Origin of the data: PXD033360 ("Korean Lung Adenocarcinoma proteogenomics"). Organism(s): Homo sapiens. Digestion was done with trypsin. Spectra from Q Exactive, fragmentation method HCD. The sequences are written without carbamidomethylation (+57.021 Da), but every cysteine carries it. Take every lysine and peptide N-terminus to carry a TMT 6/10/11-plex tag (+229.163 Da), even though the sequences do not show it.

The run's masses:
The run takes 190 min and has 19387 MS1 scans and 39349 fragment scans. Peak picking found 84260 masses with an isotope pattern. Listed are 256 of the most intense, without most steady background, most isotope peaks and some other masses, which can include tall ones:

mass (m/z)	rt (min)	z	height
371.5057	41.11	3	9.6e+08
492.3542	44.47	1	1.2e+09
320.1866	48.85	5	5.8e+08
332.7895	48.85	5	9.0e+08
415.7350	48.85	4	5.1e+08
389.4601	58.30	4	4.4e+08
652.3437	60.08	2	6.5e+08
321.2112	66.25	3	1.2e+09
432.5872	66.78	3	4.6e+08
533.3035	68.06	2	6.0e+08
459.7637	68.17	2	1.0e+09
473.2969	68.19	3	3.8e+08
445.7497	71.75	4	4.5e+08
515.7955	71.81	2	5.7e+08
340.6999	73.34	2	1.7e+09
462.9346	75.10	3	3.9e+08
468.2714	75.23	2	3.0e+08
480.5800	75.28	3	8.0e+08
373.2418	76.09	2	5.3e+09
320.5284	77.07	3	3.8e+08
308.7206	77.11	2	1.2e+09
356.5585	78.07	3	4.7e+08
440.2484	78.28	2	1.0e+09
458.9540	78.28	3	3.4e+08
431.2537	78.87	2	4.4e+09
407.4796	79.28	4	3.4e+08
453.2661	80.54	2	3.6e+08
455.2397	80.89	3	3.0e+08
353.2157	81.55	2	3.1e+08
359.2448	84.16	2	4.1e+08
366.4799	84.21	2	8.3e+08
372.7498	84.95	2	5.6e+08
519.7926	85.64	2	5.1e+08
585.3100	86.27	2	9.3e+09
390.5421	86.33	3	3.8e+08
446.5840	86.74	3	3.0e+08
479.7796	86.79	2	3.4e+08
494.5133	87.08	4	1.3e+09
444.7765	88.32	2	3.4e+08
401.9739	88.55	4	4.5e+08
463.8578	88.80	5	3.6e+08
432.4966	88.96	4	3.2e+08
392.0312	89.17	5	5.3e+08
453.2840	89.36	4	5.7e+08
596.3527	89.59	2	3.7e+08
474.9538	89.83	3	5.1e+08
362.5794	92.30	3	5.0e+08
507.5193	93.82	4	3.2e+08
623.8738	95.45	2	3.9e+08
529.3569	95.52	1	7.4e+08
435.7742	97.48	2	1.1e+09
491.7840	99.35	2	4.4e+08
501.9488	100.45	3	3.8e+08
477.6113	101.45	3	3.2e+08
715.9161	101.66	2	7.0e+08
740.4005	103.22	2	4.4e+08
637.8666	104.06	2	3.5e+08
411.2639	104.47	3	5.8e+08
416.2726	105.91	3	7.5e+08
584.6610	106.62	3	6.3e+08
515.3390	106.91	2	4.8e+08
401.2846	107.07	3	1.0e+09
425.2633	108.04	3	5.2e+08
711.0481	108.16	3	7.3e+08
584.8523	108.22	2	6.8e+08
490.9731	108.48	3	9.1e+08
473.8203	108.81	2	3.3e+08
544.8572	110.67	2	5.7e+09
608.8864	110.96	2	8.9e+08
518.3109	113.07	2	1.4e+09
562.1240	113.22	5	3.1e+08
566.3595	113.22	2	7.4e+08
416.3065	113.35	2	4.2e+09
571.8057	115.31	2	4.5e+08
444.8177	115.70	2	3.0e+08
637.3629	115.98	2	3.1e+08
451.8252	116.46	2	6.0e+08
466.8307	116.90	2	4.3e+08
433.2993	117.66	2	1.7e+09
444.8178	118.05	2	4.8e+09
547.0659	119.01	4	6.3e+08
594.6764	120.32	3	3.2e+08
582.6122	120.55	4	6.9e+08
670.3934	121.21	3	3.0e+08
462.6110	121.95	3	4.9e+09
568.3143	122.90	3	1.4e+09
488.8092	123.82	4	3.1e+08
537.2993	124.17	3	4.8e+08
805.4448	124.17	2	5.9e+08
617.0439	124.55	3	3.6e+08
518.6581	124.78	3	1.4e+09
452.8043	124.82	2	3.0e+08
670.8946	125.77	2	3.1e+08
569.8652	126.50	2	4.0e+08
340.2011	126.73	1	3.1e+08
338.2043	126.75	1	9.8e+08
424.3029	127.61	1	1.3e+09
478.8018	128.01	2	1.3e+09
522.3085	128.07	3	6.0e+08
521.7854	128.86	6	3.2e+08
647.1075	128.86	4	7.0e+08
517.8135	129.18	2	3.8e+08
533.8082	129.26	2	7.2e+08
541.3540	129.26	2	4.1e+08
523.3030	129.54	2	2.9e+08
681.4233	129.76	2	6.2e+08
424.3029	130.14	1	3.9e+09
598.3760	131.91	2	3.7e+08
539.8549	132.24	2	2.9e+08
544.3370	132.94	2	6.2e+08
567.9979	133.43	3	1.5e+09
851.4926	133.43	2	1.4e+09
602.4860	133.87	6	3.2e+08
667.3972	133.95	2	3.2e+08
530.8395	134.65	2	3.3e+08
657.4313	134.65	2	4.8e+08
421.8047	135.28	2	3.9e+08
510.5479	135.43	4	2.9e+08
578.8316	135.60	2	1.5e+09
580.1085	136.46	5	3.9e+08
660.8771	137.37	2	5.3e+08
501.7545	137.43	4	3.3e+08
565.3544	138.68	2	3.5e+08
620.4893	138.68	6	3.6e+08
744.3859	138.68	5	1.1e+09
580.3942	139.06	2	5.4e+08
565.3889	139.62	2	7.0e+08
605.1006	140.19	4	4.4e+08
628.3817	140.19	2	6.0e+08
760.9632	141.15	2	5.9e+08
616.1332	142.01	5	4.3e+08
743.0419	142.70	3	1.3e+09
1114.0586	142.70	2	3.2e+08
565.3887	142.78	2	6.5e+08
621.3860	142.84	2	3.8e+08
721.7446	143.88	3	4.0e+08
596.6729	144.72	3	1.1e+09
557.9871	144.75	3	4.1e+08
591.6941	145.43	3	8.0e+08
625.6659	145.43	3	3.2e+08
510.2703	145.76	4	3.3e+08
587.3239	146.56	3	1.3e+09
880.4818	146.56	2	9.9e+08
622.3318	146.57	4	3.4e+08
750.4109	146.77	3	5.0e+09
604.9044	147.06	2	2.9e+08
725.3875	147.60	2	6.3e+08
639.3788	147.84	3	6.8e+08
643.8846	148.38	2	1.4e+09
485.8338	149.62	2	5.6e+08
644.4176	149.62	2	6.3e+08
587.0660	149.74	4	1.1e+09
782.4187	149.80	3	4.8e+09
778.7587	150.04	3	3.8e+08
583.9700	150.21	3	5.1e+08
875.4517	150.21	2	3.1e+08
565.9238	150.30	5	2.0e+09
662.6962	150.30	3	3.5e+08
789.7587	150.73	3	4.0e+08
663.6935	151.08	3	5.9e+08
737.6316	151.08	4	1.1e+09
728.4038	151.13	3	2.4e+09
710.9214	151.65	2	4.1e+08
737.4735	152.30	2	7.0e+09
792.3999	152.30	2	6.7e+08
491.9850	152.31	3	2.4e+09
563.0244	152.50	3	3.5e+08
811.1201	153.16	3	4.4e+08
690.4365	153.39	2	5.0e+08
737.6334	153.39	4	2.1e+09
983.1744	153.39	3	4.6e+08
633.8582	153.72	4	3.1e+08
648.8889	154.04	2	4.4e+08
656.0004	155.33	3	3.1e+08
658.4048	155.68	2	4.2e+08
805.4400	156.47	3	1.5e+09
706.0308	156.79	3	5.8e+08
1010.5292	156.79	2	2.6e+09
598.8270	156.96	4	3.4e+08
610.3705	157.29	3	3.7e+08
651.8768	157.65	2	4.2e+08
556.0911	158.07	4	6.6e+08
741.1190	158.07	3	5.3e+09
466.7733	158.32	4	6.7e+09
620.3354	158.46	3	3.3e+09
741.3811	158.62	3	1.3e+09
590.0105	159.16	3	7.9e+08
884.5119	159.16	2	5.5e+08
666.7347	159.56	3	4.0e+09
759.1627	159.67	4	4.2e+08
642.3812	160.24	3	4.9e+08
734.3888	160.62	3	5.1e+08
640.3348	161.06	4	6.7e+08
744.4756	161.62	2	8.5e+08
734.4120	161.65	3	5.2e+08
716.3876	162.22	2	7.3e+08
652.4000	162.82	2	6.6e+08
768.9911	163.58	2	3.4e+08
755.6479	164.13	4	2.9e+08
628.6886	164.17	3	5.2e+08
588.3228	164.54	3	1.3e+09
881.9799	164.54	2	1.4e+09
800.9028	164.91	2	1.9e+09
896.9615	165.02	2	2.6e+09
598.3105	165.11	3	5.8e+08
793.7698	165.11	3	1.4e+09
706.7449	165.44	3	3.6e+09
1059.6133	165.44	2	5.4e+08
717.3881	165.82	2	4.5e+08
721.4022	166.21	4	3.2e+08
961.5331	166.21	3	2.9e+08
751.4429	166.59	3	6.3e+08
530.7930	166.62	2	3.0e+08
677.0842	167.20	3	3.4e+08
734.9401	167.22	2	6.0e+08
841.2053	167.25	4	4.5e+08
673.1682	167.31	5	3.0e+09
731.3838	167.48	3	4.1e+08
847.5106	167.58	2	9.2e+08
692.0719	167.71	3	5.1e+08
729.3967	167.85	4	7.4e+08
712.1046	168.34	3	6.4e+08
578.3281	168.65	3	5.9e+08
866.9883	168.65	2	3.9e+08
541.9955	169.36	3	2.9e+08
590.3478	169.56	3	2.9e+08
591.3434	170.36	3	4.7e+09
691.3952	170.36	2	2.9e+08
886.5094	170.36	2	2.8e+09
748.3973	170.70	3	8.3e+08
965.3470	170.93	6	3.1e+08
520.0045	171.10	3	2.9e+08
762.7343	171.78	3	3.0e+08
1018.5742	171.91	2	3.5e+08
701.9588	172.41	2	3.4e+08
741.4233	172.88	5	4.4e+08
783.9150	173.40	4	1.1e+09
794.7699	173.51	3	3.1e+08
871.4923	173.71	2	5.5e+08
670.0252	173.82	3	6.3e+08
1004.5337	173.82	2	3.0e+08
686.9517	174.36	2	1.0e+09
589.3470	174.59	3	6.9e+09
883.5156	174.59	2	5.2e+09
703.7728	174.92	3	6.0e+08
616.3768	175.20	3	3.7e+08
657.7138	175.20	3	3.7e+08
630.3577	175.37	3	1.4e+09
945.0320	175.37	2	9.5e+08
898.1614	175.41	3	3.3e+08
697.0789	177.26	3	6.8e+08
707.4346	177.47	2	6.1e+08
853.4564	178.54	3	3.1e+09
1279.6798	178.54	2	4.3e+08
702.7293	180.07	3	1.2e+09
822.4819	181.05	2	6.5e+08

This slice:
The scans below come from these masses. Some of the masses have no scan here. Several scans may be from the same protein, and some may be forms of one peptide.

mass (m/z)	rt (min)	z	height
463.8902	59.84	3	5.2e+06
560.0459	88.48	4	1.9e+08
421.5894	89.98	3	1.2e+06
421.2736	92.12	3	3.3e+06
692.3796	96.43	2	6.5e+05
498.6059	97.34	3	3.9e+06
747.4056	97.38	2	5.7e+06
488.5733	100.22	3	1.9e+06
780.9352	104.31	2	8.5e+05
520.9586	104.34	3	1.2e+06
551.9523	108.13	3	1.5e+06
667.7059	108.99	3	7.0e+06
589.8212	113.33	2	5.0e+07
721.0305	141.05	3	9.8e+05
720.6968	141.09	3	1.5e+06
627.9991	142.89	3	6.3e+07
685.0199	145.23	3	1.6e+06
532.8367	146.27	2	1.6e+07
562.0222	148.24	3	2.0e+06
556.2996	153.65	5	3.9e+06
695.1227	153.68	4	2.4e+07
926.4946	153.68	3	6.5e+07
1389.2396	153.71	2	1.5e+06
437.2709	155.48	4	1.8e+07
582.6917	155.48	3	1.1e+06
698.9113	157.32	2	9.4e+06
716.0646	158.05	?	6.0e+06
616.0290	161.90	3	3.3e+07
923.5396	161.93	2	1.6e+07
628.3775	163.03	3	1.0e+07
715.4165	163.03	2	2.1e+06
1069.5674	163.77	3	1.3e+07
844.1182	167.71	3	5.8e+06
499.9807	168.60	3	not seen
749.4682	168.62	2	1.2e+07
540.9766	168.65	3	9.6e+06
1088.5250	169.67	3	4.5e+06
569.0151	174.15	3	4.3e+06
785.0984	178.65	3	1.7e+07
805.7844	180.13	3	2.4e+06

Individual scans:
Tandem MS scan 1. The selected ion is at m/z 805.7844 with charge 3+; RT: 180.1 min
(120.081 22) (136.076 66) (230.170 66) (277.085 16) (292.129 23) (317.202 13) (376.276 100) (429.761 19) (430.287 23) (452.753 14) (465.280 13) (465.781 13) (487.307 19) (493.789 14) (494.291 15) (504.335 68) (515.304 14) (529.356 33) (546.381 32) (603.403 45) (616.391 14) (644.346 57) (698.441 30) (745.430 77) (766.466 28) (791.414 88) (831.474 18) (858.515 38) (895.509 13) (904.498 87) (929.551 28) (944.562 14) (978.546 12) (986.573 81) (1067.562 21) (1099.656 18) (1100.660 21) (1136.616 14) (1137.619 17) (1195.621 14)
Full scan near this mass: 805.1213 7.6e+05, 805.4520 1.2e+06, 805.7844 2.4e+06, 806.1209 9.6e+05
Leading candidate: DVAEFLYQVLIDSM[Oxidation]GLK, probable
From: Signal recognition particle receptor subunit beta (SRPRB, Q9Y5M8)
Assignments:
imm. F 120.081
imm. Y 136.076
whole tag 230.170
internal YQ 292.129
a1 317.202
y1 376.276
a3 487.307
b3 515.304
y3-NH3 529.356
y3 546.381
b4 644.346
b5 791.414
y6-CH4SO 831.474
b6 904.498
y7-CH4SO 944.562
b7 1067.562
b8 1195.621

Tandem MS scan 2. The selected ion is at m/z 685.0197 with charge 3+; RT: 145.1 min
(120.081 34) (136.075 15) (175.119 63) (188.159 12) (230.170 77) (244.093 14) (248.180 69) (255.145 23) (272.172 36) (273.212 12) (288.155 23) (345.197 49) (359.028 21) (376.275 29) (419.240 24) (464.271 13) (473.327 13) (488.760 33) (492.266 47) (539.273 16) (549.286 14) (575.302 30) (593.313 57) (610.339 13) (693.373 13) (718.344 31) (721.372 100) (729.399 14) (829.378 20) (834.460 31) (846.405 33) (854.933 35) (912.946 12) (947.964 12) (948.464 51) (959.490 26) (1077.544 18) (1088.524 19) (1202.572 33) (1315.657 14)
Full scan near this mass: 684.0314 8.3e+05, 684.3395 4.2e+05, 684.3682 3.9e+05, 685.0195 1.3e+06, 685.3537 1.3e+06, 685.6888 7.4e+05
Leading candidate: DFTQLNELQCRFPR, confident
From: Glutathione peroxidase 2 (GPX2, P18283)
Assignments:
imm. F 120.081
y1 175.119
whole tag 230.170
internal NE 244.093
y2-NH3 255.145
y2 272.172
b1 345.197
y3 419.240
a2 464.271
y7²⁺ 488.760
b2 492.266
b3-H2O 575.302
b3 593.313
a4 693.373
y5-NH3 718.344
b4 721.372
b5 834.460
y6-NH3 846.405
y13²⁺ 854.933
y7-NH3 959.490
b7 1077.544
y8-NH3 1088.524
y9-NH3 1202.572
y10-NH3 1315.657

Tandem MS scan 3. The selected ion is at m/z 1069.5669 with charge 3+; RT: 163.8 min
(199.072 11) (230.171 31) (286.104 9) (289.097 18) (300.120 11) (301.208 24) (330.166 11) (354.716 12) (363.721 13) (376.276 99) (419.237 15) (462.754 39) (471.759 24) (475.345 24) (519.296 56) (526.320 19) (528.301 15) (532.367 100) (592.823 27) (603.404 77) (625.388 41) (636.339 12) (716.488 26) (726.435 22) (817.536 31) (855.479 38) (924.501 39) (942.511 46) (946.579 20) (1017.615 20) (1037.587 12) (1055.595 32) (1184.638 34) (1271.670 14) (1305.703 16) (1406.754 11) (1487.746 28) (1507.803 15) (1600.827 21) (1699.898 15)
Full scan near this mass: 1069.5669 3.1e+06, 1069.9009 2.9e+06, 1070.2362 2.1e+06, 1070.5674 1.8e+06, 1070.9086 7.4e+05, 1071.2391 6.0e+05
Leading candidate: APQVTESIESSELVTTCQAETLAGVK, confident
From: A-kinase anchor protein 12 (AKAP12, Q02952)
Assignments:
whole tag 230.171
internal CQ 289.097
b1 301.208
internal VTE 330.166
y1 376.276
y2 475.345
b3 526.320
y3 532.367
y4 603.404
b4 625.388
y5 716.488
b5 726.435
y6 817.536
b6 855.479
b7-H2O 924.501
b7 942.511
y7 946.579
y8 1017.615
b8-H2O 1037.587
b8 1055.595
b9 1184.638
b10 1271.670
y10 1305.703
y11 1406.754
b12 1487.746
y12 1507.803
b13 1600.827
b14 1699.898

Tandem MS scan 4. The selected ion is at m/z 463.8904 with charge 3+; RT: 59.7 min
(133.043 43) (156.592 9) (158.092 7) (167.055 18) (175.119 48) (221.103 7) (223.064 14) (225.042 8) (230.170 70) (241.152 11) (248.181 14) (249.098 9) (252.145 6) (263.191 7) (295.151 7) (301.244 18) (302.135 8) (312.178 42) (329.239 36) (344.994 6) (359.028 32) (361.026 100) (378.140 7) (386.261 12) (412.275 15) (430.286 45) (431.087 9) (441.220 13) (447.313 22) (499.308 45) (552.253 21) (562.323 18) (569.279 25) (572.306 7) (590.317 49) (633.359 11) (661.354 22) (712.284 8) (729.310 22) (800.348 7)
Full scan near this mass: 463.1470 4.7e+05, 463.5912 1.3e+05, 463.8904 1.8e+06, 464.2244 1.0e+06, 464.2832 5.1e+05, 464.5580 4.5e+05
Leading candidate: VTCACQEHR, confident
From: Ras-related protein Rab-34 (RAB34, Q9BZG1)
Assignments:
imm. C(cam) 133.043
y2²⁺ 156.592
y1-NH3 158.092
y1 175.119
whole tag 230.170
y2-NH3 295.151
a1 301.244
y2 312.178
b1 329.239
b2-H2O 412.275
b2 430.286
y3 441.220
y4-NH3 552.253
a3 562.323
y4 569.279
b3-H2O 572.306
b3 590.317
a4 633.359
b4 661.354
y5-NH3 712.284
y5 729.310
y6 800.348

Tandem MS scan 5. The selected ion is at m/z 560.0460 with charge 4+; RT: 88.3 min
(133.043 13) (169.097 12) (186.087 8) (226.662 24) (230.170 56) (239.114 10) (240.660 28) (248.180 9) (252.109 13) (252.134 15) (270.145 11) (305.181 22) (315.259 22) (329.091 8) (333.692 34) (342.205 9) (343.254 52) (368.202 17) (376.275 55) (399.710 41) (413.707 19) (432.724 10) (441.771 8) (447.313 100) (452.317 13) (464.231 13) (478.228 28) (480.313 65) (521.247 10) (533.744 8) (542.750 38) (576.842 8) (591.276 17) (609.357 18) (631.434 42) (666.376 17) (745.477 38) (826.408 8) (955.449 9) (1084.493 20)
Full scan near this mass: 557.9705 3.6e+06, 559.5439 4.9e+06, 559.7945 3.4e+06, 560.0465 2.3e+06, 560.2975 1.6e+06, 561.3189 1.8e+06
Leading candidate: unknown

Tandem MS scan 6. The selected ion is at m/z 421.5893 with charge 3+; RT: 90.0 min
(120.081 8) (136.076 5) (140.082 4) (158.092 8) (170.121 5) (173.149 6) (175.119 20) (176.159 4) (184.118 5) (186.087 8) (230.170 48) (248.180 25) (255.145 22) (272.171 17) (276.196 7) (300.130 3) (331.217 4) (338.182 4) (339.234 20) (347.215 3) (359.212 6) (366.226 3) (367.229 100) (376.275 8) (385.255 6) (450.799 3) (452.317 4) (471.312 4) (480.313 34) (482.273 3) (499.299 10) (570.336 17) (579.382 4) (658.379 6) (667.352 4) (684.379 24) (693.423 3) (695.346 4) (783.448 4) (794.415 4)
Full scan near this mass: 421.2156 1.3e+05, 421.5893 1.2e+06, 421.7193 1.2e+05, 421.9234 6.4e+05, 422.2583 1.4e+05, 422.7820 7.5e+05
Leading candidate: HIVNANLPR, confident
From: Zinc finger protein 644 (ZNF644, Q9H582)
Assignments:
y1-NH3 158.092
y1 175.119
b1²⁺ 184.118
internal NA 186.087
whole tag 230.170
y2-NH3 255.145
y2 272.171
internal NAN 300.130
a1 339.234
b4²⁺ 347.215
b1 367.229
y3 385.255
a2 452.317
b2 480.313
y4-NH3 482.273
y4 499.299
y5 570.336
b3 579.382
y6-NH3 667.352
y6 684.379
b4 693.423
y7 783.448

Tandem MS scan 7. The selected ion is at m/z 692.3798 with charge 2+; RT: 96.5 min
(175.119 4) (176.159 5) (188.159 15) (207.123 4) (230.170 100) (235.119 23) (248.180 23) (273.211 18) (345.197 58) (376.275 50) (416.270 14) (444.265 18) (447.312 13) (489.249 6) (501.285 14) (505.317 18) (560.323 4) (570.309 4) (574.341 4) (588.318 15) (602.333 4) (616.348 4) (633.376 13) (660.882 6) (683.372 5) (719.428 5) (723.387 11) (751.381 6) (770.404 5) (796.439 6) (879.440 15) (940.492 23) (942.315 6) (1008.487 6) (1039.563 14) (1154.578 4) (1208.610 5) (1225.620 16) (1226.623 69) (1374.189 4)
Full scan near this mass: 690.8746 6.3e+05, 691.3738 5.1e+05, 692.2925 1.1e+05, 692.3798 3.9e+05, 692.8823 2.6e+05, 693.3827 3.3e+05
Leading candidate: DVGSYQEK, confident
From: Scavenger receptor cysteine-rich domain-containing protein DMBT1 (DMBT1, Q9UGM3)
Assignments:
whole tag 230.170
b1 345.197
y1 376.275
a2 416.270
b2 444.265
b3 501.285
y2 505.317
a4 560.323
b4-H2O 570.309
b4 588.318
y3-NH3 616.348
y3 633.376
parent-H2O²⁺ 683.372
a5 723.387
b5 751.381
y4 796.439
b6 879.440
y6 940.492
b7 1008.487
y7 1039.563

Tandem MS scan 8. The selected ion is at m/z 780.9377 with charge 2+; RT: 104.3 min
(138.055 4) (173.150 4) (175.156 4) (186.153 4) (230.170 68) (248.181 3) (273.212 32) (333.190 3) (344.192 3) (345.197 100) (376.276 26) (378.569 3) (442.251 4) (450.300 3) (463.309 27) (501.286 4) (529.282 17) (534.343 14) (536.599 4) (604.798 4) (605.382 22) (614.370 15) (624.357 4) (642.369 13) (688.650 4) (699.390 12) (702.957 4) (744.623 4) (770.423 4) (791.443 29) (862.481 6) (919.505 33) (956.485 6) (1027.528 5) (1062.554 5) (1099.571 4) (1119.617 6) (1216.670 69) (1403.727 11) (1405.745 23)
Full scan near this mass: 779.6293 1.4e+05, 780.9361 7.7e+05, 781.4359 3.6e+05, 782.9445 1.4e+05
Leading candidate: DPSLGAGEAASK, confident
From: A-kinase anchor protein 12 (AKAP12, Q02952)
Assignments:
whole tag 230.170
b1 345.197
y1 376.276
b2 442.251
y2 463.309
a3 501.286
b3 529.282
y3 534.343
y4 605.382
a4 614.370
b4-H2O 624.357
b4 642.369
b5 699.390
b6 770.423
y6 791.443
y7 862.481
y8 919.505
b8 956.485
b9 1027.528
y10 1119.617
y11 1216.670

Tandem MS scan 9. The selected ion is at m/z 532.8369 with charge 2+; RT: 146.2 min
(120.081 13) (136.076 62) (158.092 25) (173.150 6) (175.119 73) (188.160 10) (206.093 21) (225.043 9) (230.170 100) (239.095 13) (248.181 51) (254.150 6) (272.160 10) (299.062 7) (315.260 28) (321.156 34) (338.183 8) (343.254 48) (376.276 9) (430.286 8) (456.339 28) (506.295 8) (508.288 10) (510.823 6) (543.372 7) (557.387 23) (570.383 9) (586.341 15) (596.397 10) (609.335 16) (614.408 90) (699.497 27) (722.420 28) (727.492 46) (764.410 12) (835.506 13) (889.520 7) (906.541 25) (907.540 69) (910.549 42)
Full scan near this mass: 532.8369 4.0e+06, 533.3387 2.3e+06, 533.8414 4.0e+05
Leading candidate: LLTGLYR, confident
From: Signal recognition particle receptor subunit beta (SRPRB, Q9Y5M8)
Assignments:
imm. Y 136.076
y1-NH3 158.092
y1 175.119
whole tag 230.170
internal LTG-H2O 254.150
internal LTG 272.160
a1 315.260
y2-NH3 321.156
y2 338.183
b1 343.254
b2 456.339
y4 508.288
b3 557.387
b4-H2O 596.397
y5 609.335
b4 614.408
a5 699.497
y6 722.420
b5 727.492

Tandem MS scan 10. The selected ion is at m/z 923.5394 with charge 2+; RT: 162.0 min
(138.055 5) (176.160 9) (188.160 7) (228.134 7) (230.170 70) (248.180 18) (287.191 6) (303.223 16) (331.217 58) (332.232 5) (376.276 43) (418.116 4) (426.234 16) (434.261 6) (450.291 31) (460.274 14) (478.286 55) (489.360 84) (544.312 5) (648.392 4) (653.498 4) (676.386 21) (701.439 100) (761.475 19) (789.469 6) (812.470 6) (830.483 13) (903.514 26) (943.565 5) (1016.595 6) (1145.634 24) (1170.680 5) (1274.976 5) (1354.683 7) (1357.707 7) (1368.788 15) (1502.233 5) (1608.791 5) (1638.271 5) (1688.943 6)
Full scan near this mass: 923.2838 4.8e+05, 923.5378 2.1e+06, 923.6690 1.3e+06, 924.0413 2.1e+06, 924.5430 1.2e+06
Leading candidate: TFPTINIEPDIK, confident
From: Glutathione peroxidase 2 (GPX2, P18283)
Assignments:
internal IN 228.134
whole tag 230.170
a1 303.223
b1 331.217
y1 376.276
internal PTIN 426.234
a2 450.291
b2-H2O 460.274
b2 478.286
y2 489.360
a4 648.392
b4 676.386
y4 701.439
a5 761.475
b5 789.469
y5-H2O 812.470
y5 830.483
b6 903.514
y6 943.565
b7 1016.595
b8 1145.634
y8 1170.680
b10 1357.707
y10 1368.788

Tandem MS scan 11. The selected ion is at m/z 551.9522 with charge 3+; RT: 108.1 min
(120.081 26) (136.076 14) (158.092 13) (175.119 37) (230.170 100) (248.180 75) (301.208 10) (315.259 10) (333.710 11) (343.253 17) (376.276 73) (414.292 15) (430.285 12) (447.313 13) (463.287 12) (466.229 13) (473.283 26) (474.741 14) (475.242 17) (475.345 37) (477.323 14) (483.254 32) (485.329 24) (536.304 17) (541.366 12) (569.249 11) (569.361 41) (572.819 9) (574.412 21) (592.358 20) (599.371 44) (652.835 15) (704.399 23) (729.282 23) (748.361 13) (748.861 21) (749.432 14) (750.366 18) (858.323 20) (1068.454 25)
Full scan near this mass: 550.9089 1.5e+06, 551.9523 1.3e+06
Leading candidate: LSRPLECSCFR, confident
From: Ras-related GTP-binding protein B (RRAGB, Q5VZM2)
Assignments:
imm. F 120.081
y1-NH3 158.092
y1 175.119
whole tag 230.170
a1 315.259
b4-NH3²⁺ 333.710
b1 343.253
b2 430.285
b6²⁺ 463.287
y4 569.249
b3-NH3 569.361
y5 729.282
y6 858.323
y8 1068.454

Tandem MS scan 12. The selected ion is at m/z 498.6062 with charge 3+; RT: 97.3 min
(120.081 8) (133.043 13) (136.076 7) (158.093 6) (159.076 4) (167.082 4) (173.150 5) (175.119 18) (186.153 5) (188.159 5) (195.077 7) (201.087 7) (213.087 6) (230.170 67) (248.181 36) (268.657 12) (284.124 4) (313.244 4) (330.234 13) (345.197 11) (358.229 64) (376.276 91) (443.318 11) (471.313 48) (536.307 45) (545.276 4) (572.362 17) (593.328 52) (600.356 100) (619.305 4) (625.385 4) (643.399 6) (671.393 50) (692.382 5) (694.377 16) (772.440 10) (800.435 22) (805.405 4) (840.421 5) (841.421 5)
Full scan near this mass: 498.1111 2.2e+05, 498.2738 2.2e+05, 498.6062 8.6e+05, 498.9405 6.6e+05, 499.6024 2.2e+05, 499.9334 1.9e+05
Leading candidate: QLEAETGCK, confident
From: Isoform 2 of KH domain-containing RNA-binding protein QKI (QKI, Q96PU8-3) (or a close relative)
Assignments:
imm. C(cam) 133.043
internal TG 159.076
internal EA 201.087
whole tag 230.170
y2²⁺ 268.657
a1 330.234
b1 358.229
y1 376.276
a2 443.318
b2 471.313
y2 536.307
a3 572.362
y3 593.328
b3 600.356
a4 643.399
b4 671.393
y4 694.377
a5 772.440
b5 800.435
y5-H2O 805.405

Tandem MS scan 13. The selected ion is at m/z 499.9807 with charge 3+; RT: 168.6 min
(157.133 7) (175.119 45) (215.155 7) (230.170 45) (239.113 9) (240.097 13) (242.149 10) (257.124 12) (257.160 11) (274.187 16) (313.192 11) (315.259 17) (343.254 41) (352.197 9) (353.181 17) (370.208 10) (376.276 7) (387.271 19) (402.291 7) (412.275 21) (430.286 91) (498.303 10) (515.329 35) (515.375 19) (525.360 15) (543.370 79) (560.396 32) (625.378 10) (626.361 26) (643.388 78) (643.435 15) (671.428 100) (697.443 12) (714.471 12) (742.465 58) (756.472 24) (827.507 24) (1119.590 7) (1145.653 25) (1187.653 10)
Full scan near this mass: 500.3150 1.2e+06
Leading candidate: ISLQAIQQLVR, confident
From: Nuclear pore complex protein Nup155 (NUP155, O75694)
Assignments:
y1 175.119
whole tag 230.170
internal LQ 242.149
internal QQ 257.124
y2-NH3 257.160
y2 274.187
a1 315.259
b1 343.254
internal IQQ 370.208
y3 387.271
a2 402.291
b2-H2O 412.275
b2 430.286
y4-NH3 498.303
y4 515.329
a3 515.375
b3-H2O 525.360
b3 543.370
y5-NH3 626.361
y5 643.388
a4 643.435
b4 671.428
a5 714.471
b5 742.465
y6 756.472
y7 827.507

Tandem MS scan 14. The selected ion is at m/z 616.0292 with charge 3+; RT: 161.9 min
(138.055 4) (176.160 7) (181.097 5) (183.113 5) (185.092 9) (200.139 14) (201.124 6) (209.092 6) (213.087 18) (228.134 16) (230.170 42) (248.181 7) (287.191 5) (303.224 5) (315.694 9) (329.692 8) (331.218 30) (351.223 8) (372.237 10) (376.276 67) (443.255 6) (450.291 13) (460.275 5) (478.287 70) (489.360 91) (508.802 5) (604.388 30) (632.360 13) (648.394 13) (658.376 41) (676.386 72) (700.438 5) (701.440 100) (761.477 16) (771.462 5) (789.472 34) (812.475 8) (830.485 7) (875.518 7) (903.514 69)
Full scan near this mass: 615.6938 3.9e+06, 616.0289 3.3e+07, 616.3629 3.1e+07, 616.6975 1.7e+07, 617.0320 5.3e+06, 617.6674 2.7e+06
The same neutral mass as scan 10, at another charge and at about the same time. The peaks in common include that scan's b2, b4, b5, b6, y1, y2, y4 and y5.
Leading candidate: TFPTINIEPDIK, confident
From: Glutathione peroxidase 2 (GPX2, P18283)
Assignments:
internal PD-CO 185.092
internal IN-CO 200.139
internal PD 213.087
internal IN 228.134
whole tag 230.170
a1 303.224
b1 331.218
y4²⁺ 351.223
y1 376.276
a2 450.291
b2-H2O 460.275
b2 478.287
y2 489.360
y3 604.388
a4 648.394
b4-H2O 658.376
b4 676.386
y4 701.440
a5 761.477
b5-H2O 771.462
b5 789.472
y5-H2O 812.475
y5 830.485
a6 875.518
b6 903.514

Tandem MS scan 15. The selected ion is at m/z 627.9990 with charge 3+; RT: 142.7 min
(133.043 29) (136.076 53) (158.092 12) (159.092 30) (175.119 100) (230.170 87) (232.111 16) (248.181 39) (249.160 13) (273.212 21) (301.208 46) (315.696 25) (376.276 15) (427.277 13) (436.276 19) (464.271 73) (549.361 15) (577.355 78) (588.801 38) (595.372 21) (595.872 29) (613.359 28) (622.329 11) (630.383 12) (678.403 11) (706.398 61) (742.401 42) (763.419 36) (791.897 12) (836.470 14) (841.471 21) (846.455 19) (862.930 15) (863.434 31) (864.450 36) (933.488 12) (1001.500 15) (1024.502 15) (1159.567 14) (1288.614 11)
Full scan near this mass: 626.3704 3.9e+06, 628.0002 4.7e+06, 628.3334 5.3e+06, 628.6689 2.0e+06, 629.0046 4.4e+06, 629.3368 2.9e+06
Leading candidate: AYLEGTCVEWLRR, confident
From: HLA class I histocompatibility antigen, C alpha chain (HLA-C, P10321)
Assignments:
imm. C(cam) 133.043
imm. Y 136.076
y1-NH3 158.092
imm. W 159.092
y1 175.119
whole tag 230.170
a1 273.212
b1 301.208
y4²⁺ 315.696
y3-NH3 427.277
a2 436.276
b2 464.271
a3 549.361
b3 577.355
y9²⁺ 588.801
y4-NH3 613.359
parent-NH3³⁺ 622.329
y4 630.383
a4 678.403
b4 706.398
y5-NH3 742.401
b5 763.419
y6-NH3 841.471
b6-H2O 846.455
y7-NH3 1001.500
b7 1024.502
y9-NH3 1159.567
y10-NH3 1288.614

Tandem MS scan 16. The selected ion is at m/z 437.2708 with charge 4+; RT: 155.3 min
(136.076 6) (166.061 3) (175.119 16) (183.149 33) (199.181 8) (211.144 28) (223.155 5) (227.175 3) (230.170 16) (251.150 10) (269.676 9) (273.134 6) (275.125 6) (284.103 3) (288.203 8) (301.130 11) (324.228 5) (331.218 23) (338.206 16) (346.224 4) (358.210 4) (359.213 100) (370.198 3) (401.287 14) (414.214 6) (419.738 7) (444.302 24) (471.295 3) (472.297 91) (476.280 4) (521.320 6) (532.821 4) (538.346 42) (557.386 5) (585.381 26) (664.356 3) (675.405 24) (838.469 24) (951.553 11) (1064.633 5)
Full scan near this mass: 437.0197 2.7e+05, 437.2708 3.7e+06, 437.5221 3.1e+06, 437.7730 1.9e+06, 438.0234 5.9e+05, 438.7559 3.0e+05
Leading candidate: ELLPLIYHHLLR, confident
From: Treacle protein (TCOF1, Q13428)
Assignments:
imm. Y 136.076
y1 175.119
internal LP-CO 183.149
internal LL-CO 199.181
internal LP 211.144
internal HL-CO 223.155
internal LL 227.175
whole tag 230.170
internal HL 251.150
y4²⁺ 269.676
internal YH-CO 273.134
internal HH 275.125
y2 288.203
internal YH 301.130
internal LLP 324.228
a1 331.218
y5²⁺ 338.206
b1 359.213
y3 401.287
internal IYH 414.214
y6²⁺ 419.738
a2 444.302
b2 472.297
y7²⁺ 476.280
y4-NH3 521.320
y8²⁺ 532.821
y4 538.346
a3 557.386
b3 585.381
y5 675.405
y6 838.469
y7 951.553
y8 1064.633

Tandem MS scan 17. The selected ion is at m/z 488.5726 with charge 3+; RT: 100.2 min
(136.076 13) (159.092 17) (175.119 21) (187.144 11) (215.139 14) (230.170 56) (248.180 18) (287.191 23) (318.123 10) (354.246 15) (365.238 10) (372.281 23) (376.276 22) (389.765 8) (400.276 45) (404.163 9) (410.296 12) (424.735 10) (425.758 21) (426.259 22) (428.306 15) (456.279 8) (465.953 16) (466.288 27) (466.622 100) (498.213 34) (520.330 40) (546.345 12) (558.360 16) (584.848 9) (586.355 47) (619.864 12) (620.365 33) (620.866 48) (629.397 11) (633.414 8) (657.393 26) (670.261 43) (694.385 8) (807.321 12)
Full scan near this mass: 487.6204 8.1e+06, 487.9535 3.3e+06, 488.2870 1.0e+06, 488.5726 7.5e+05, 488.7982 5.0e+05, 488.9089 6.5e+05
Leading candidate: GIWAHGDYCR, confident
From: Acetoacetyl-CoA synthetase (AACS, Q86V21)
Assignments:
imm. Y 136.076
imm. W 159.092
y1 175.119
whole tag 230.170
b1 287.191
y2-NH3 318.123
a2 372.281
b2 400.276
y6²⁺ 404.163
y3 498.213
a3 558.360
b3 586.355
a4 629.397
b4 657.393
y5 670.261
y6 807.321

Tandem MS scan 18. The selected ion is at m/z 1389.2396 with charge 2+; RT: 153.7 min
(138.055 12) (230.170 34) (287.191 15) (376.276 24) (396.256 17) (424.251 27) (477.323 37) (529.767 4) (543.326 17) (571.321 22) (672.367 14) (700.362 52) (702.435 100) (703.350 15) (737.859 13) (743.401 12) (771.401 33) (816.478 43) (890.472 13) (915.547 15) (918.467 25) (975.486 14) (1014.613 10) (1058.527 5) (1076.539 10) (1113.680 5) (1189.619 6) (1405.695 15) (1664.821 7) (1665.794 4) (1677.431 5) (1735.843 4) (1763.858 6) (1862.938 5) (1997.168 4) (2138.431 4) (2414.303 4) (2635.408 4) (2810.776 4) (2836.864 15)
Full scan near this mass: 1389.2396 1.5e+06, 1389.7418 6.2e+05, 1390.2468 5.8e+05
Leading candidate: GHFEAFGTLTDCVVVVNPQTK, confident
From: Heterogeneous nuclear ribonucleoprotein A0 (HNRNPA0, Q13151)
Assignments:
whole tag 230.170
b1 287.191
y1 376.276
a2 396.256
b2 424.251
y2 477.323
a3 543.326
b3 571.321
a4 672.367
b4 700.362
y4 702.435
b11²⁺ 703.350
a5 743.401
b5 771.401
y5 816.478
a6 890.472
y6 915.547
b6 918.467
b7 975.486
y7 1014.613
b8-H2O 1058.527
b8 1076.539
y8 1113.680
b9 1189.619
b11 1405.695
b14 1763.858
b15 1862.938

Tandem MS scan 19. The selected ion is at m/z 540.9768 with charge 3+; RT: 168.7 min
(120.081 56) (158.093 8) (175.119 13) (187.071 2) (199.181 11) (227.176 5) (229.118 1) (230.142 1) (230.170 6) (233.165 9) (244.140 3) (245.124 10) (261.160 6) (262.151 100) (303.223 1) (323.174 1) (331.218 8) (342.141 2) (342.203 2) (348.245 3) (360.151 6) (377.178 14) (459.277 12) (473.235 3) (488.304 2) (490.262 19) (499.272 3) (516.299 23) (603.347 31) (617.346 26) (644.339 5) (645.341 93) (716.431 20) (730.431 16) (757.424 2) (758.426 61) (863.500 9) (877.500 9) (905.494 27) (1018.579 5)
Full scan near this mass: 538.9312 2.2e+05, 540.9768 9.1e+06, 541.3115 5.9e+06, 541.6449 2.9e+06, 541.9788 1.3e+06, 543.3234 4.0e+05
Leading candidate: TQGELFLLLDSR, confident
From: Superkiller complex protein 2 (SKIC2, Q15477)
Assignments:
imm. F 120.081
y1-NH3 158.093
y1 175.119
internal GE 187.071
internal LL-CO 199.181
internal LL 227.176
internal LD 229.118
whole tag 230.170
internal LF-CO 233.165
y2-H2O 244.140
y2-NH3 245.124
internal LF 261.160
y2 262.151
a1 303.223
b1 331.218
internal LLD 342.203
y3-NH3 360.151
y3 377.178
b2 459.277
y4-NH3 473.235
a3 488.304
y4 490.262
b3-NH3 499.272
b3 516.299
y5 603.347
a4 617.346
b4 645.341
y6 716.431
a5 730.431
b5 758.426
y7 863.500
a6 877.500
b6 905.494
b7 1018.579

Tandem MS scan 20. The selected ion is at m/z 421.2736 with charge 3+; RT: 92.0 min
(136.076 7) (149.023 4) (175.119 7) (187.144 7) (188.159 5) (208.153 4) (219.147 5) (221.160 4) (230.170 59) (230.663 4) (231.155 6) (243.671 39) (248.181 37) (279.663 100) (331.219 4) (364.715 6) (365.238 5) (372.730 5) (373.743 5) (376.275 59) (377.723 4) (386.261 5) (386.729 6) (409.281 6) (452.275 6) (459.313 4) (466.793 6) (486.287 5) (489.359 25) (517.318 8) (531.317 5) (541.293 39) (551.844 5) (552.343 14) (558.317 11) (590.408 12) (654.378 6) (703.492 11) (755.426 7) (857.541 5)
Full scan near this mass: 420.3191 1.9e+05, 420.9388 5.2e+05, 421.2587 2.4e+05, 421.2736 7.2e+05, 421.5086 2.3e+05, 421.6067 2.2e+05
Leading candidate: RGDITIK isolated at M+1, probable
From: Lipase member H (LIPH, Q8WWY8)
Assignments:
whole tag 230.170
b3²⁺ 279.663
y1 376.275
b5-H2O²⁺ 377.723
b5²⁺ 386.729
y2 489.359
b3-NH3 541.293
b3 558.317
y3 590.408
b4-NH3 654.378
y4 703.492
b5-NH3 755.426

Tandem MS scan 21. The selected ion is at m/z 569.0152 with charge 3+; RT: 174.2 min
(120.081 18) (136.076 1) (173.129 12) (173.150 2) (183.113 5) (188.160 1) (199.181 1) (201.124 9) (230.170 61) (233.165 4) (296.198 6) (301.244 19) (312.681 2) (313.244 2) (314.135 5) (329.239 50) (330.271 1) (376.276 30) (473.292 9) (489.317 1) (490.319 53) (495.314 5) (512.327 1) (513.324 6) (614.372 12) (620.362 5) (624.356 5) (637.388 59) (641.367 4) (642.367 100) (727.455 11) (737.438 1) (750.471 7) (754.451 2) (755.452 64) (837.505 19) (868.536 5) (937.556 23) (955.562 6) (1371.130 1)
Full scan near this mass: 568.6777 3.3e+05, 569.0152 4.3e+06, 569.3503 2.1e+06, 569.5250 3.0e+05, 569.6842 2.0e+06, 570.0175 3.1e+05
Leading candidate: VPSELISLFNK, confident
From: Armadillo repeat-containing X-linked protein 1 (ARMCX1, Q9P291)
Assignments:
imm. F 120.081
internal IS-CO 173.129
internal IS-H2O 183.113
internal IS 201.124
whole tag 230.170
a1 301.244
internal PSE 314.135
b1 329.239
y1 376.276
y2-NH3 473.292
y2 490.319
b3-H2O 495.314
b3 513.324
a4 614.372
y3-NH3 620.362
b4-H2O 624.356
y3 637.388
b4 642.367
a5 727.455
b5-H2O 737.438
y4 750.471
b5 755.452
y5 837.505
b6 868.536
b7-H2O 937.556
b7 955.562

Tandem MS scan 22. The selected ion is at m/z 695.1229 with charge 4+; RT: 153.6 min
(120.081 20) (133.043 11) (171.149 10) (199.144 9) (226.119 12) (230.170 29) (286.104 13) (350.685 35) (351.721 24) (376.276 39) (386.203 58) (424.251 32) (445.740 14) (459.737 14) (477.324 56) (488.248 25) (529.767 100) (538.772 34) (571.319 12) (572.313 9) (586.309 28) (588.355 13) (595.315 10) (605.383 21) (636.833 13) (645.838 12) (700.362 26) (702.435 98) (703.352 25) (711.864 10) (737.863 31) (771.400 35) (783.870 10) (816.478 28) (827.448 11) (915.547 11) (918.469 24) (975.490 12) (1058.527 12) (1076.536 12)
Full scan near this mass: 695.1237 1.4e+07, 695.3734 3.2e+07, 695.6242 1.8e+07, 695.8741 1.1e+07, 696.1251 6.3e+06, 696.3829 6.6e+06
The same neutral mass as scan 18, in a different charge state and at about the same time. Shared peaks include that scan's b7, b8, b11²⁺, y1, y2, y4, y5 and y6.
Leading candidate: GHFEAFGTLTDCVVVVNPQTK, confident
From: Heterogeneous nuclear ribonucleoprotein A0 (HNRNPA0, Q13151)
Assignments:
imm. F 120.081
imm. C(cam) 133.043
internal VV-CO 171.149
internal VV 199.144
internal PQ 226.119
whole tag 230.170
b4²⁺ 350.685
y4²⁺ 351.721
y1 376.276
b5²⁺ 386.203
b2 424.251
b6²⁺ 459.737
y2 477.324
b7²⁺ 488.248
b8-H2O²⁺ 529.767
b8²⁺ 538.772
b3 571.319
b9-H2O²⁺ 586.309
y3-NH3 588.355
b9²⁺ 595.315
y3 605.383
b10-H2O²⁺ 636.833
b10²⁺ 645.838
b4 700.362
y4 702.435
b11²⁺ 703.352
b5 771.400
y5 816.478
y6 915.547
b6 918.469
b7 975.490
b8-H2O 1058.527
b8 1076.536

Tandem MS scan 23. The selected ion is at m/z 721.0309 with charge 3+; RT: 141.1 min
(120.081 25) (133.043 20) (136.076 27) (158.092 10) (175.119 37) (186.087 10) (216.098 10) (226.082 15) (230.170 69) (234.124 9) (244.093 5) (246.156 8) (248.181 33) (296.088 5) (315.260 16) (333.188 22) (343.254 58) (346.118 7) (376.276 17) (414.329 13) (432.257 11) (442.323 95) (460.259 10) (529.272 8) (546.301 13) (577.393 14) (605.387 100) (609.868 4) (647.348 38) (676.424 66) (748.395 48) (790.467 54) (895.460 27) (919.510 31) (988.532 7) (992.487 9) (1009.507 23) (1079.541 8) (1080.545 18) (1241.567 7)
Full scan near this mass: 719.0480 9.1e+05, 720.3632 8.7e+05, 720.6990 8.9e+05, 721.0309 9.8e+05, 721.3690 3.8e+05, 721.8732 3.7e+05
Leading candidate: LVYANECANFTTNVSAR isolated at M+2, confident
From: Ankyrin-1 (ANK1, P16157)
Assignments:
imm. F 120.081
imm. C(cam) 133.043
imm. Y 136.076
y1-NH3 158.092
y1 175.119
internal AN 186.087
internal TN 216.098
internal NE-H2O 226.082
whole tag 230.170
internal NE 244.093
y2 246.156
a1 315.260
y3 333.188
b1 343.254
internal CAN 346.118
a2 414.329
y4 432.257
b2 442.323
y5-NH3 529.272
y5 546.301
a3 577.393
b3 605.387
y6 647.348
b4 676.424
y7 748.395
b5 790.467
y8 895.460
b6 919.510
y9-NH3 992.487
y9 1009.507
b7 1079.541
y10 1080.545

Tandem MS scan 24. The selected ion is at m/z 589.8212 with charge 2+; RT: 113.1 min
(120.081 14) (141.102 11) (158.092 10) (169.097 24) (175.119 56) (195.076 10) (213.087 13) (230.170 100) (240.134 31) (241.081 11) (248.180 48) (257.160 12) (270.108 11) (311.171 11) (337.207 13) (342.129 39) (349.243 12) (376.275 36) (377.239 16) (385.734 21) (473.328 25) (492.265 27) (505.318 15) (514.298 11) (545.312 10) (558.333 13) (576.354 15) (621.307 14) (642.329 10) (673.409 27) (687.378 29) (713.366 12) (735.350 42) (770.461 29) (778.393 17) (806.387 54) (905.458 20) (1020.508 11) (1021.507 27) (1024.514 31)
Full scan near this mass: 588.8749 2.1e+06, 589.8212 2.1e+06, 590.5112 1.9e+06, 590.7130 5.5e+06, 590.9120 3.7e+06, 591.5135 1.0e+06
Leading candidate: FDENAVVR, confident
From: Galectin-9B (LGALS9B, Q3B8N2) (or a close relative)
Assignments:
imm. F 120.081
y1-NH3 158.092
y1 175.119
whole tag 230.170
y2-NH3 257.160
a1 349.243
b1 377.239
b2 492.265
y5 558.333
b3 621.307
y6 687.378
b4 735.350
a5 778.393
b5 806.387
b6 905.458

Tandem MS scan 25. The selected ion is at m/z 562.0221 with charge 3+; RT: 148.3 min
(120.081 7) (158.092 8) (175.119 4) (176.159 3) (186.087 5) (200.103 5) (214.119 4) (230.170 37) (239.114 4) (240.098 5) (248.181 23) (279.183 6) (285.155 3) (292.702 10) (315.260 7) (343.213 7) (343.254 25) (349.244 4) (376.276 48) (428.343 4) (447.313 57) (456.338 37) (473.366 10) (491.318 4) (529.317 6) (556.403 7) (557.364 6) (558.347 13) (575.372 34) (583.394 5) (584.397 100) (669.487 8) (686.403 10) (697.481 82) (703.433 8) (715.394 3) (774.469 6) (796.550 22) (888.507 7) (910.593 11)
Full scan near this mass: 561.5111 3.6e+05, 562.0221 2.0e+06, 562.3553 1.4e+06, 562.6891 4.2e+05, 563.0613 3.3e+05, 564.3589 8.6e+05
Leading candidate: LLQLQRLETLAR isolated at M+1, probable
Assignments:
y1-NH3 158.092
y1 175.119
whole tag 230.170
a1 315.260
b1 343.254
a2 428.343
b2 456.338
a3 556.403
b3 584.397
a4 669.487
b4 697.481

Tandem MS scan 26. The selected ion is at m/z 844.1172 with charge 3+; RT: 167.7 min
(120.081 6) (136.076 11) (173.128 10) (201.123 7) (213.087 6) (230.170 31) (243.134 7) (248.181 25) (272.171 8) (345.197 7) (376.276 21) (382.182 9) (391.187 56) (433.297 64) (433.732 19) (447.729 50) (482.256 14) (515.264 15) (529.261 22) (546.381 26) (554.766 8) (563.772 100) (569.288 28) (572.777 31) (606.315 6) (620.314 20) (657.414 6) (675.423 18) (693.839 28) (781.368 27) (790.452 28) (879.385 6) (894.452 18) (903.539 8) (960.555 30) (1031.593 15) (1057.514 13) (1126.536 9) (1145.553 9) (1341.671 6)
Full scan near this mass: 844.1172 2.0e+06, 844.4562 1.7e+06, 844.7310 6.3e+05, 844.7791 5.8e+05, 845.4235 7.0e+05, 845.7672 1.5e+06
Leading candidate: DHSPDLYSLELAGLDEIGK, confident
From: Renin receptor (ATP6AP2, O75787)
Assignments:
imm. Y 136.076
internal SL-CO 173.128
internal SL 201.123
internal PD 213.087
whole tag 230.170
internal LE 243.134
b1 345.197
y1 376.276
b5-H2O²⁺ 382.182
b5²⁺ 391.187
y2 433.297
b6²⁺ 447.729
b2 482.256
b7²⁺ 529.261
y3 546.381
b8-H2O²⁺ 563.772
b3 569.288
b8²⁺ 572.777
b9-H2O²⁺ 620.314
y4-H2O 657.414
y4 675.423
b10²⁺ 693.839
b5 781.368
y5 790.452
b6 894.452
y6 903.539
y7 960.555
y8 1031.593
b7 1057.514
b8-H2O 1126.536

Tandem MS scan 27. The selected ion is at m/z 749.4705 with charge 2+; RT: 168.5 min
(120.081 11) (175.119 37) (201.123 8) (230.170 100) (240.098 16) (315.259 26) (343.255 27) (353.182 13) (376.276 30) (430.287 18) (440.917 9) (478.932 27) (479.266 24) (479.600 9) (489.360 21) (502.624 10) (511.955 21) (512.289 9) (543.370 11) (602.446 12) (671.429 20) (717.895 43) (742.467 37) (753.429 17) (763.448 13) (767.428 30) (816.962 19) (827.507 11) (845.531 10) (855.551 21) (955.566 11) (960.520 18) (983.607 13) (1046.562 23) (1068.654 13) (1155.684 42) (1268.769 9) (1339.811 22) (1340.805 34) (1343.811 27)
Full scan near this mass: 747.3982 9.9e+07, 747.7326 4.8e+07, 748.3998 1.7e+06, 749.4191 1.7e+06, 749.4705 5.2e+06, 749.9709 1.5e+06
The same neutral mass as scan 13, in a different charge state and at about the same time. The peaks in common include that scan's b1, b2, b3, b4, b5, y1 and y7.
Leading candidate: ISLQAIQQLVR, confident
From: Nuclear pore complex protein Nup155 (NUP155, O75694)
Assignments:
y1 175.119
whole tag 230.170
a1 315.259
b1 343.255
b2 430.287
b3 543.370
b4 671.429
b5 742.467
y7 827.507
b6 855.551
y8 955.566
b7 983.607
y9 1068.654
y10 1155.684

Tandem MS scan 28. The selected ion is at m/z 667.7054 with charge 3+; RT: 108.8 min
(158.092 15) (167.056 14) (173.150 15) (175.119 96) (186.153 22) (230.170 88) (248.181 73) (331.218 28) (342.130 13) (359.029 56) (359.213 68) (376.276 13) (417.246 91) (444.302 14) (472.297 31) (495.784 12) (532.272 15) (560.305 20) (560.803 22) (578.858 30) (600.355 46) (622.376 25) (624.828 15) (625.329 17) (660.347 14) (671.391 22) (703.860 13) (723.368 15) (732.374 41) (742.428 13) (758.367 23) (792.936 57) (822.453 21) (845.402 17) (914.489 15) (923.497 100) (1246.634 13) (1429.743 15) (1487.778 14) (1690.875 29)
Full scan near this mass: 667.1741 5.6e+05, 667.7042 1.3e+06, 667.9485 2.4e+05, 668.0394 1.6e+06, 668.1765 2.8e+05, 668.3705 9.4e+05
Leading candidate: ELQAAGKSPEDLER, confident
From: Glucose-6-phosphate isomerase (GPI, P06744)
Assignments:
y1-NH3 158.092
y1 175.119
whole tag 230.170
a1 331.218
internal PED 342.130
b1 359.213
y3 417.246
a2 444.302
b2 472.297
y4 532.272
b7²⁺ 578.858
b3 600.355
b8²⁺ 622.376
b4 671.391
b5 742.428
y6 758.367
b11²⁺ 792.936
y7 845.402

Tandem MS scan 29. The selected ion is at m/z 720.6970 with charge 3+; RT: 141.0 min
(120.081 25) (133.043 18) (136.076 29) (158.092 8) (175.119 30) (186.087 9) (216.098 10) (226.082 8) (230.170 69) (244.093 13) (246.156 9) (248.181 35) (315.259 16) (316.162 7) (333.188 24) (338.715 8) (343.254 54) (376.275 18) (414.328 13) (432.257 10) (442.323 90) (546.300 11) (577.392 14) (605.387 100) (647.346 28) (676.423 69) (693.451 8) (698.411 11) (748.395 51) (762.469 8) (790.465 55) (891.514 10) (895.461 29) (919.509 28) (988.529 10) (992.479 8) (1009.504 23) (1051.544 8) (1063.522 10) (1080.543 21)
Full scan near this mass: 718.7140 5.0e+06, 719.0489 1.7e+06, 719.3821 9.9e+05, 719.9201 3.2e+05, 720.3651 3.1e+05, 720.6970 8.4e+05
Leading candidate: LVYANECANFTTNVSAR isolated at M+1, confident
From: Ankyrin-1 (ANK1, P16157)
Assignments:
imm. F 120.081
imm. C(cam) 133.043
imm. Y 136.076
y1-NH3 158.092
y1 175.119
internal AN 186.087
internal TN 216.098
internal NE-H2O 226.082
whole tag 230.170
internal NE 244.093
y2 246.156
a1 315.259
y3-NH3 316.162
y3 333.188
b1 343.254
a2 414.328
y4 432.257
b2 442.323
y5 546.300
a3 577.392
b3 605.387
y6 647.346
b4 676.423
y7 748.395
a5 762.469
b5 790.465
a6 891.514
y8 895.461
b6 919.509
y9-NH3 992.479
y9 1009.504
y10-NH3 1063.522
y10 1080.543

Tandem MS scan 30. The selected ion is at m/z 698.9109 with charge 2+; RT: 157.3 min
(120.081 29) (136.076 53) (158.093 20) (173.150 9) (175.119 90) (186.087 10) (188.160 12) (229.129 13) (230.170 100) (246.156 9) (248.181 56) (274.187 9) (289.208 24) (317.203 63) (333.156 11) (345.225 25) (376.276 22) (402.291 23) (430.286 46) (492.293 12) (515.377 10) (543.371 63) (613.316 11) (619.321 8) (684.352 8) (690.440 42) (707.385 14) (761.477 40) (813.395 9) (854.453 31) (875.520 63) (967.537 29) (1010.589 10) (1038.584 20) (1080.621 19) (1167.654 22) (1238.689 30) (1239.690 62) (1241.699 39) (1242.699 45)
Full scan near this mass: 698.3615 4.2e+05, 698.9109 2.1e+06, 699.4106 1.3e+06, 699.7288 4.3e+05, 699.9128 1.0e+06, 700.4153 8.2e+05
Leading candidate: SIIFANYIAR, confident
From: Ras-related GTP-binding protein B (RRAGB, Q5VZM2) (or a close relative)
Assignments:
imm. F 120.081
imm. Y 136.076
y1-NH3 158.093
y1 175.119
internal AN 186.087
y2-NH3 229.129
whole tag 230.170
y2 246.156
a1 289.208
b1 317.203
internal FAN 333.156
a2 402.291
b2 430.286
a3 515.377
b3 543.371
y5-NH3 619.321
b4 690.440
y6 707.385
b5 761.477
y7 854.453
b6 875.520
y8 967.537
a7 1010.589
b7 1038.584
y9 1080.621

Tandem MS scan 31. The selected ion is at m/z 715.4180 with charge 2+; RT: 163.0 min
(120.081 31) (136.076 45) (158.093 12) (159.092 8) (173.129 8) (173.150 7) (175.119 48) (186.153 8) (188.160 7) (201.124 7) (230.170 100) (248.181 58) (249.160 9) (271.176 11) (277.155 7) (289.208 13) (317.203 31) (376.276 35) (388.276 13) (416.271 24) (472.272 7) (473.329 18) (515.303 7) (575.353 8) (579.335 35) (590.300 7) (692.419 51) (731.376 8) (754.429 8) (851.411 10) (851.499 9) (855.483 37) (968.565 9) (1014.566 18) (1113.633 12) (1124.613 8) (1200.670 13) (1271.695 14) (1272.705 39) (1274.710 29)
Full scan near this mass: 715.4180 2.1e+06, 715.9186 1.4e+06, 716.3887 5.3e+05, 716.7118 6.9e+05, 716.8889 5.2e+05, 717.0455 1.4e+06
Leading candidate: SVYLYLSSLR, confident
From: Lipase member H (LIPH, Q8WWY8)
Assignments:
imm. Y 136.076
y1-NH3 158.093
internal LS-CO 173.129
y1 175.119
internal LS 201.124
whole tag 230.170
internal YL-CO 249.160
y2-NH3 271.176
internal YL 277.155
a1 289.208
b1 317.203
a2 388.276
b2 416.271
y5 575.353
b3 579.335
b4 692.419
y7 851.499
b5 855.483
b6 968.565
y8 1014.566
y9 1113.633
b8-H2O 1124.613

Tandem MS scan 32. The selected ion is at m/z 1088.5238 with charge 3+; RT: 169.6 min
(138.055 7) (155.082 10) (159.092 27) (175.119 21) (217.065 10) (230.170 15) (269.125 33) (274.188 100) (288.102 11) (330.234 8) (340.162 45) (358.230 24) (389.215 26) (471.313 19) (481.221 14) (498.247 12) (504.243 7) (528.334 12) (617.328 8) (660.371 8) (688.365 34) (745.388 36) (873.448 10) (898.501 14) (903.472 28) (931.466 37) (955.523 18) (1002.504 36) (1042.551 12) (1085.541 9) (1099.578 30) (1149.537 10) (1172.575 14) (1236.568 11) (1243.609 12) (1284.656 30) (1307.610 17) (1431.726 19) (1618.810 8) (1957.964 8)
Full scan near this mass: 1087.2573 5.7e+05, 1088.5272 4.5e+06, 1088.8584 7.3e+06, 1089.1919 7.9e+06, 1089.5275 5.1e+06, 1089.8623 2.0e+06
Leading candidate: QLGCGWAM[Oxidation]SAPGNAWFGQGSGPIALDDVR, confident
From: Scavenger receptor cysteine-rich domain-containing protein DMBT1 (DMBT1, Q9UGM3)
Assignments:
internal PG 155.082
imm. W 159.092
y1 175.119
whole tag 230.170
internal PGN 269.125
y2 274.188
a1 330.234
internal APGN 340.162
b1 358.230
y3 389.215
b2 471.313
y4 504.243
b3 528.334
y5 617.328
a4 660.371
b4 688.365
b5 745.388
y8 898.501
a6 903.472
b6 931.466
y9 955.523
b7 1002.504
y10 1042.551
b8-CH4SO 1085.541
y11 1099.578
b8 1149.537
b9-CH4SO 1172.575
b9 1236.568
b10-CH4SO 1243.609
y13 1284.656
b10 1307.610
y14 1431.726

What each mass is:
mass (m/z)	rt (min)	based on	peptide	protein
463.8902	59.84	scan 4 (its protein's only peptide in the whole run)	VTCACQEHR	RAB34 (rests on one peptide)
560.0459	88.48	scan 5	not assigned	-
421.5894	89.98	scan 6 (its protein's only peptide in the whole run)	HIVNANLPR	ZNF644 (rests on one peptide)
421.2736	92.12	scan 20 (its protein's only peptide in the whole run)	RGDITIK isolated at M+1	LIPH (rests on one peptide)
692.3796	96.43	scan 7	DVGSYQEK	DMBT1
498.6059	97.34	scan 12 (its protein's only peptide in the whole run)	QLEAETGCK	QKI (or a close relative) (rests on one peptide)
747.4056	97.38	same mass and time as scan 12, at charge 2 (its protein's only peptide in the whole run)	QLEAETGCK	QKI (or a close relative) (rests on one peptide)
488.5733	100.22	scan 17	GIWAHGDYCR	AACS
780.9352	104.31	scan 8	DPSLGAGEAASK	AKAP12
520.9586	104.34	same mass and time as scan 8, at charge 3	DPSLGAGEAASK	AKAP12
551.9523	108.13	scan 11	LSRPLECSCFR	RRAGB
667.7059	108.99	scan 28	ELQAAGKSPEDLER	GPI
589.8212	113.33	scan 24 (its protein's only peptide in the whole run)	FDENAVVR	LGALS9B (or a close relative) (rests on one peptide)
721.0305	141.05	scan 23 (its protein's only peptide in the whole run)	LVYANECANFTTNVSAR isolated at M+2	ANK1 (rests on one peptide)
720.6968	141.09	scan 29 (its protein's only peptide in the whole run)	LVYANECANFTTNVSAR isolated at M+1	ANK1 (rests on one peptide)
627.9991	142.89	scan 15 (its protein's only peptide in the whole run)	AYLEGTCVEWLRR	HLA-C (rests on one peptide)
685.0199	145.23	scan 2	DFTQLNELQCRFPR	GPX2
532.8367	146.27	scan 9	LLTGLYR	SRPRB
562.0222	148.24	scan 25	LLQLQRLETLAR isolated at M+1	-
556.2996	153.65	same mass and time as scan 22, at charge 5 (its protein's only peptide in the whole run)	GHFEAFGTLTDCVVVVNPQTK	HNRNPA0 (rests on one peptide)
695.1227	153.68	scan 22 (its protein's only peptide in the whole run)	GHFEAFGTLTDCVVVVNPQTK	HNRNPA0 (rests on one peptide)
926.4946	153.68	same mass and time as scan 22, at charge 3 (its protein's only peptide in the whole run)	GHFEAFGTLTDCVVVVNPQTK	HNRNPA0 (rests on one peptide)
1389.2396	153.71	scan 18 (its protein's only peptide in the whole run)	GHFEAFGTLTDCVVVVNPQTK	HNRNPA0 (rests on one peptide)
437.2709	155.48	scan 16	ELLPLIYHHLLR	TCOF1
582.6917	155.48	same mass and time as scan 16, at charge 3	ELLPLIYHHLLR	TCOF1
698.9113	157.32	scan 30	SIIFANYIAR	RRAGB (or a close relative)
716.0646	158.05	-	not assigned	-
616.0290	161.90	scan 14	TFPTINIEPDIK	GPX2
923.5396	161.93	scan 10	TFPTINIEPDIK	GPX2
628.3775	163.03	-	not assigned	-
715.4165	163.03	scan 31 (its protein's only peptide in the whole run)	SVYLYLSSLR	LIPH (rests on one peptide)
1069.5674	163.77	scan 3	APQVTESIESSELVTTCQAETLAGVK	AKAP12
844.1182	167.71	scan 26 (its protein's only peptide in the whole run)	DHSPDLYSLELAGLDEIGK	ATP6AP2 (rests on one peptide)
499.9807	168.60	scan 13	ISLQAIQQLVR	NUP155
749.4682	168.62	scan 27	ISLQAIQQLVR	NUP155
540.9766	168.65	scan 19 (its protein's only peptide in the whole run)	TQGELFLLLDSR	SKIC2 (rests on one peptide)
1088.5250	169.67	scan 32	QLGCGWAM[Oxidation]SAPGNAWFGQGSGPIALDDVR	DMBT1
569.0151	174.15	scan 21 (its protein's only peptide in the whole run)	VPSELISLFNK	ARMCX1 (rests on one peptide)
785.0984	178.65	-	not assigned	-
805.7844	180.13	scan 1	DVAEFLYQVLIDSM[Oxidation]GLK	SRPRB

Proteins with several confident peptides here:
- Scans 1 and 9: 2 peptides of Signal recognition particle receptor subunit beta (SRPRB, Q9Y5M8). These scans cover residues 84-90 and 154-170 of its 271 residues.
- Scans 2, 10 and 14: 2 peptides of Glutathione peroxidase 2 (GPX2, P18283). These scans cover residues 46-59 and 172-183 of its 190 residues.
- Scans 3 and 8: 2 peptides of A-kinase anchor protein 12 (AKAP12, Q02952). These scans cover residues 217-228 and 1123-1148 of its 1782 residues.
- Scans 7 and 32: 2 peptides of Scavenger receptor cysteine-rich domain-containing protein DMBT1 (DMBT1, Q9UGM3). These scans cover residues 142-170 and 2385-2392 of its 2413 residues.
- Scans 11 and 30: 2 peptides of Ras-related GTP-binding protein B (RRAGB, Q5VZM2). These scans cover residues 58-67 and 212-222 of its 374 residues. 1 of the peptides could also come from a close relative.
- Scans 20 and 31: 2 peptides of Lipase member H (LIPH, Q8WWY8). These scans cover residues 251-260 and 344-350 of its 451 residues.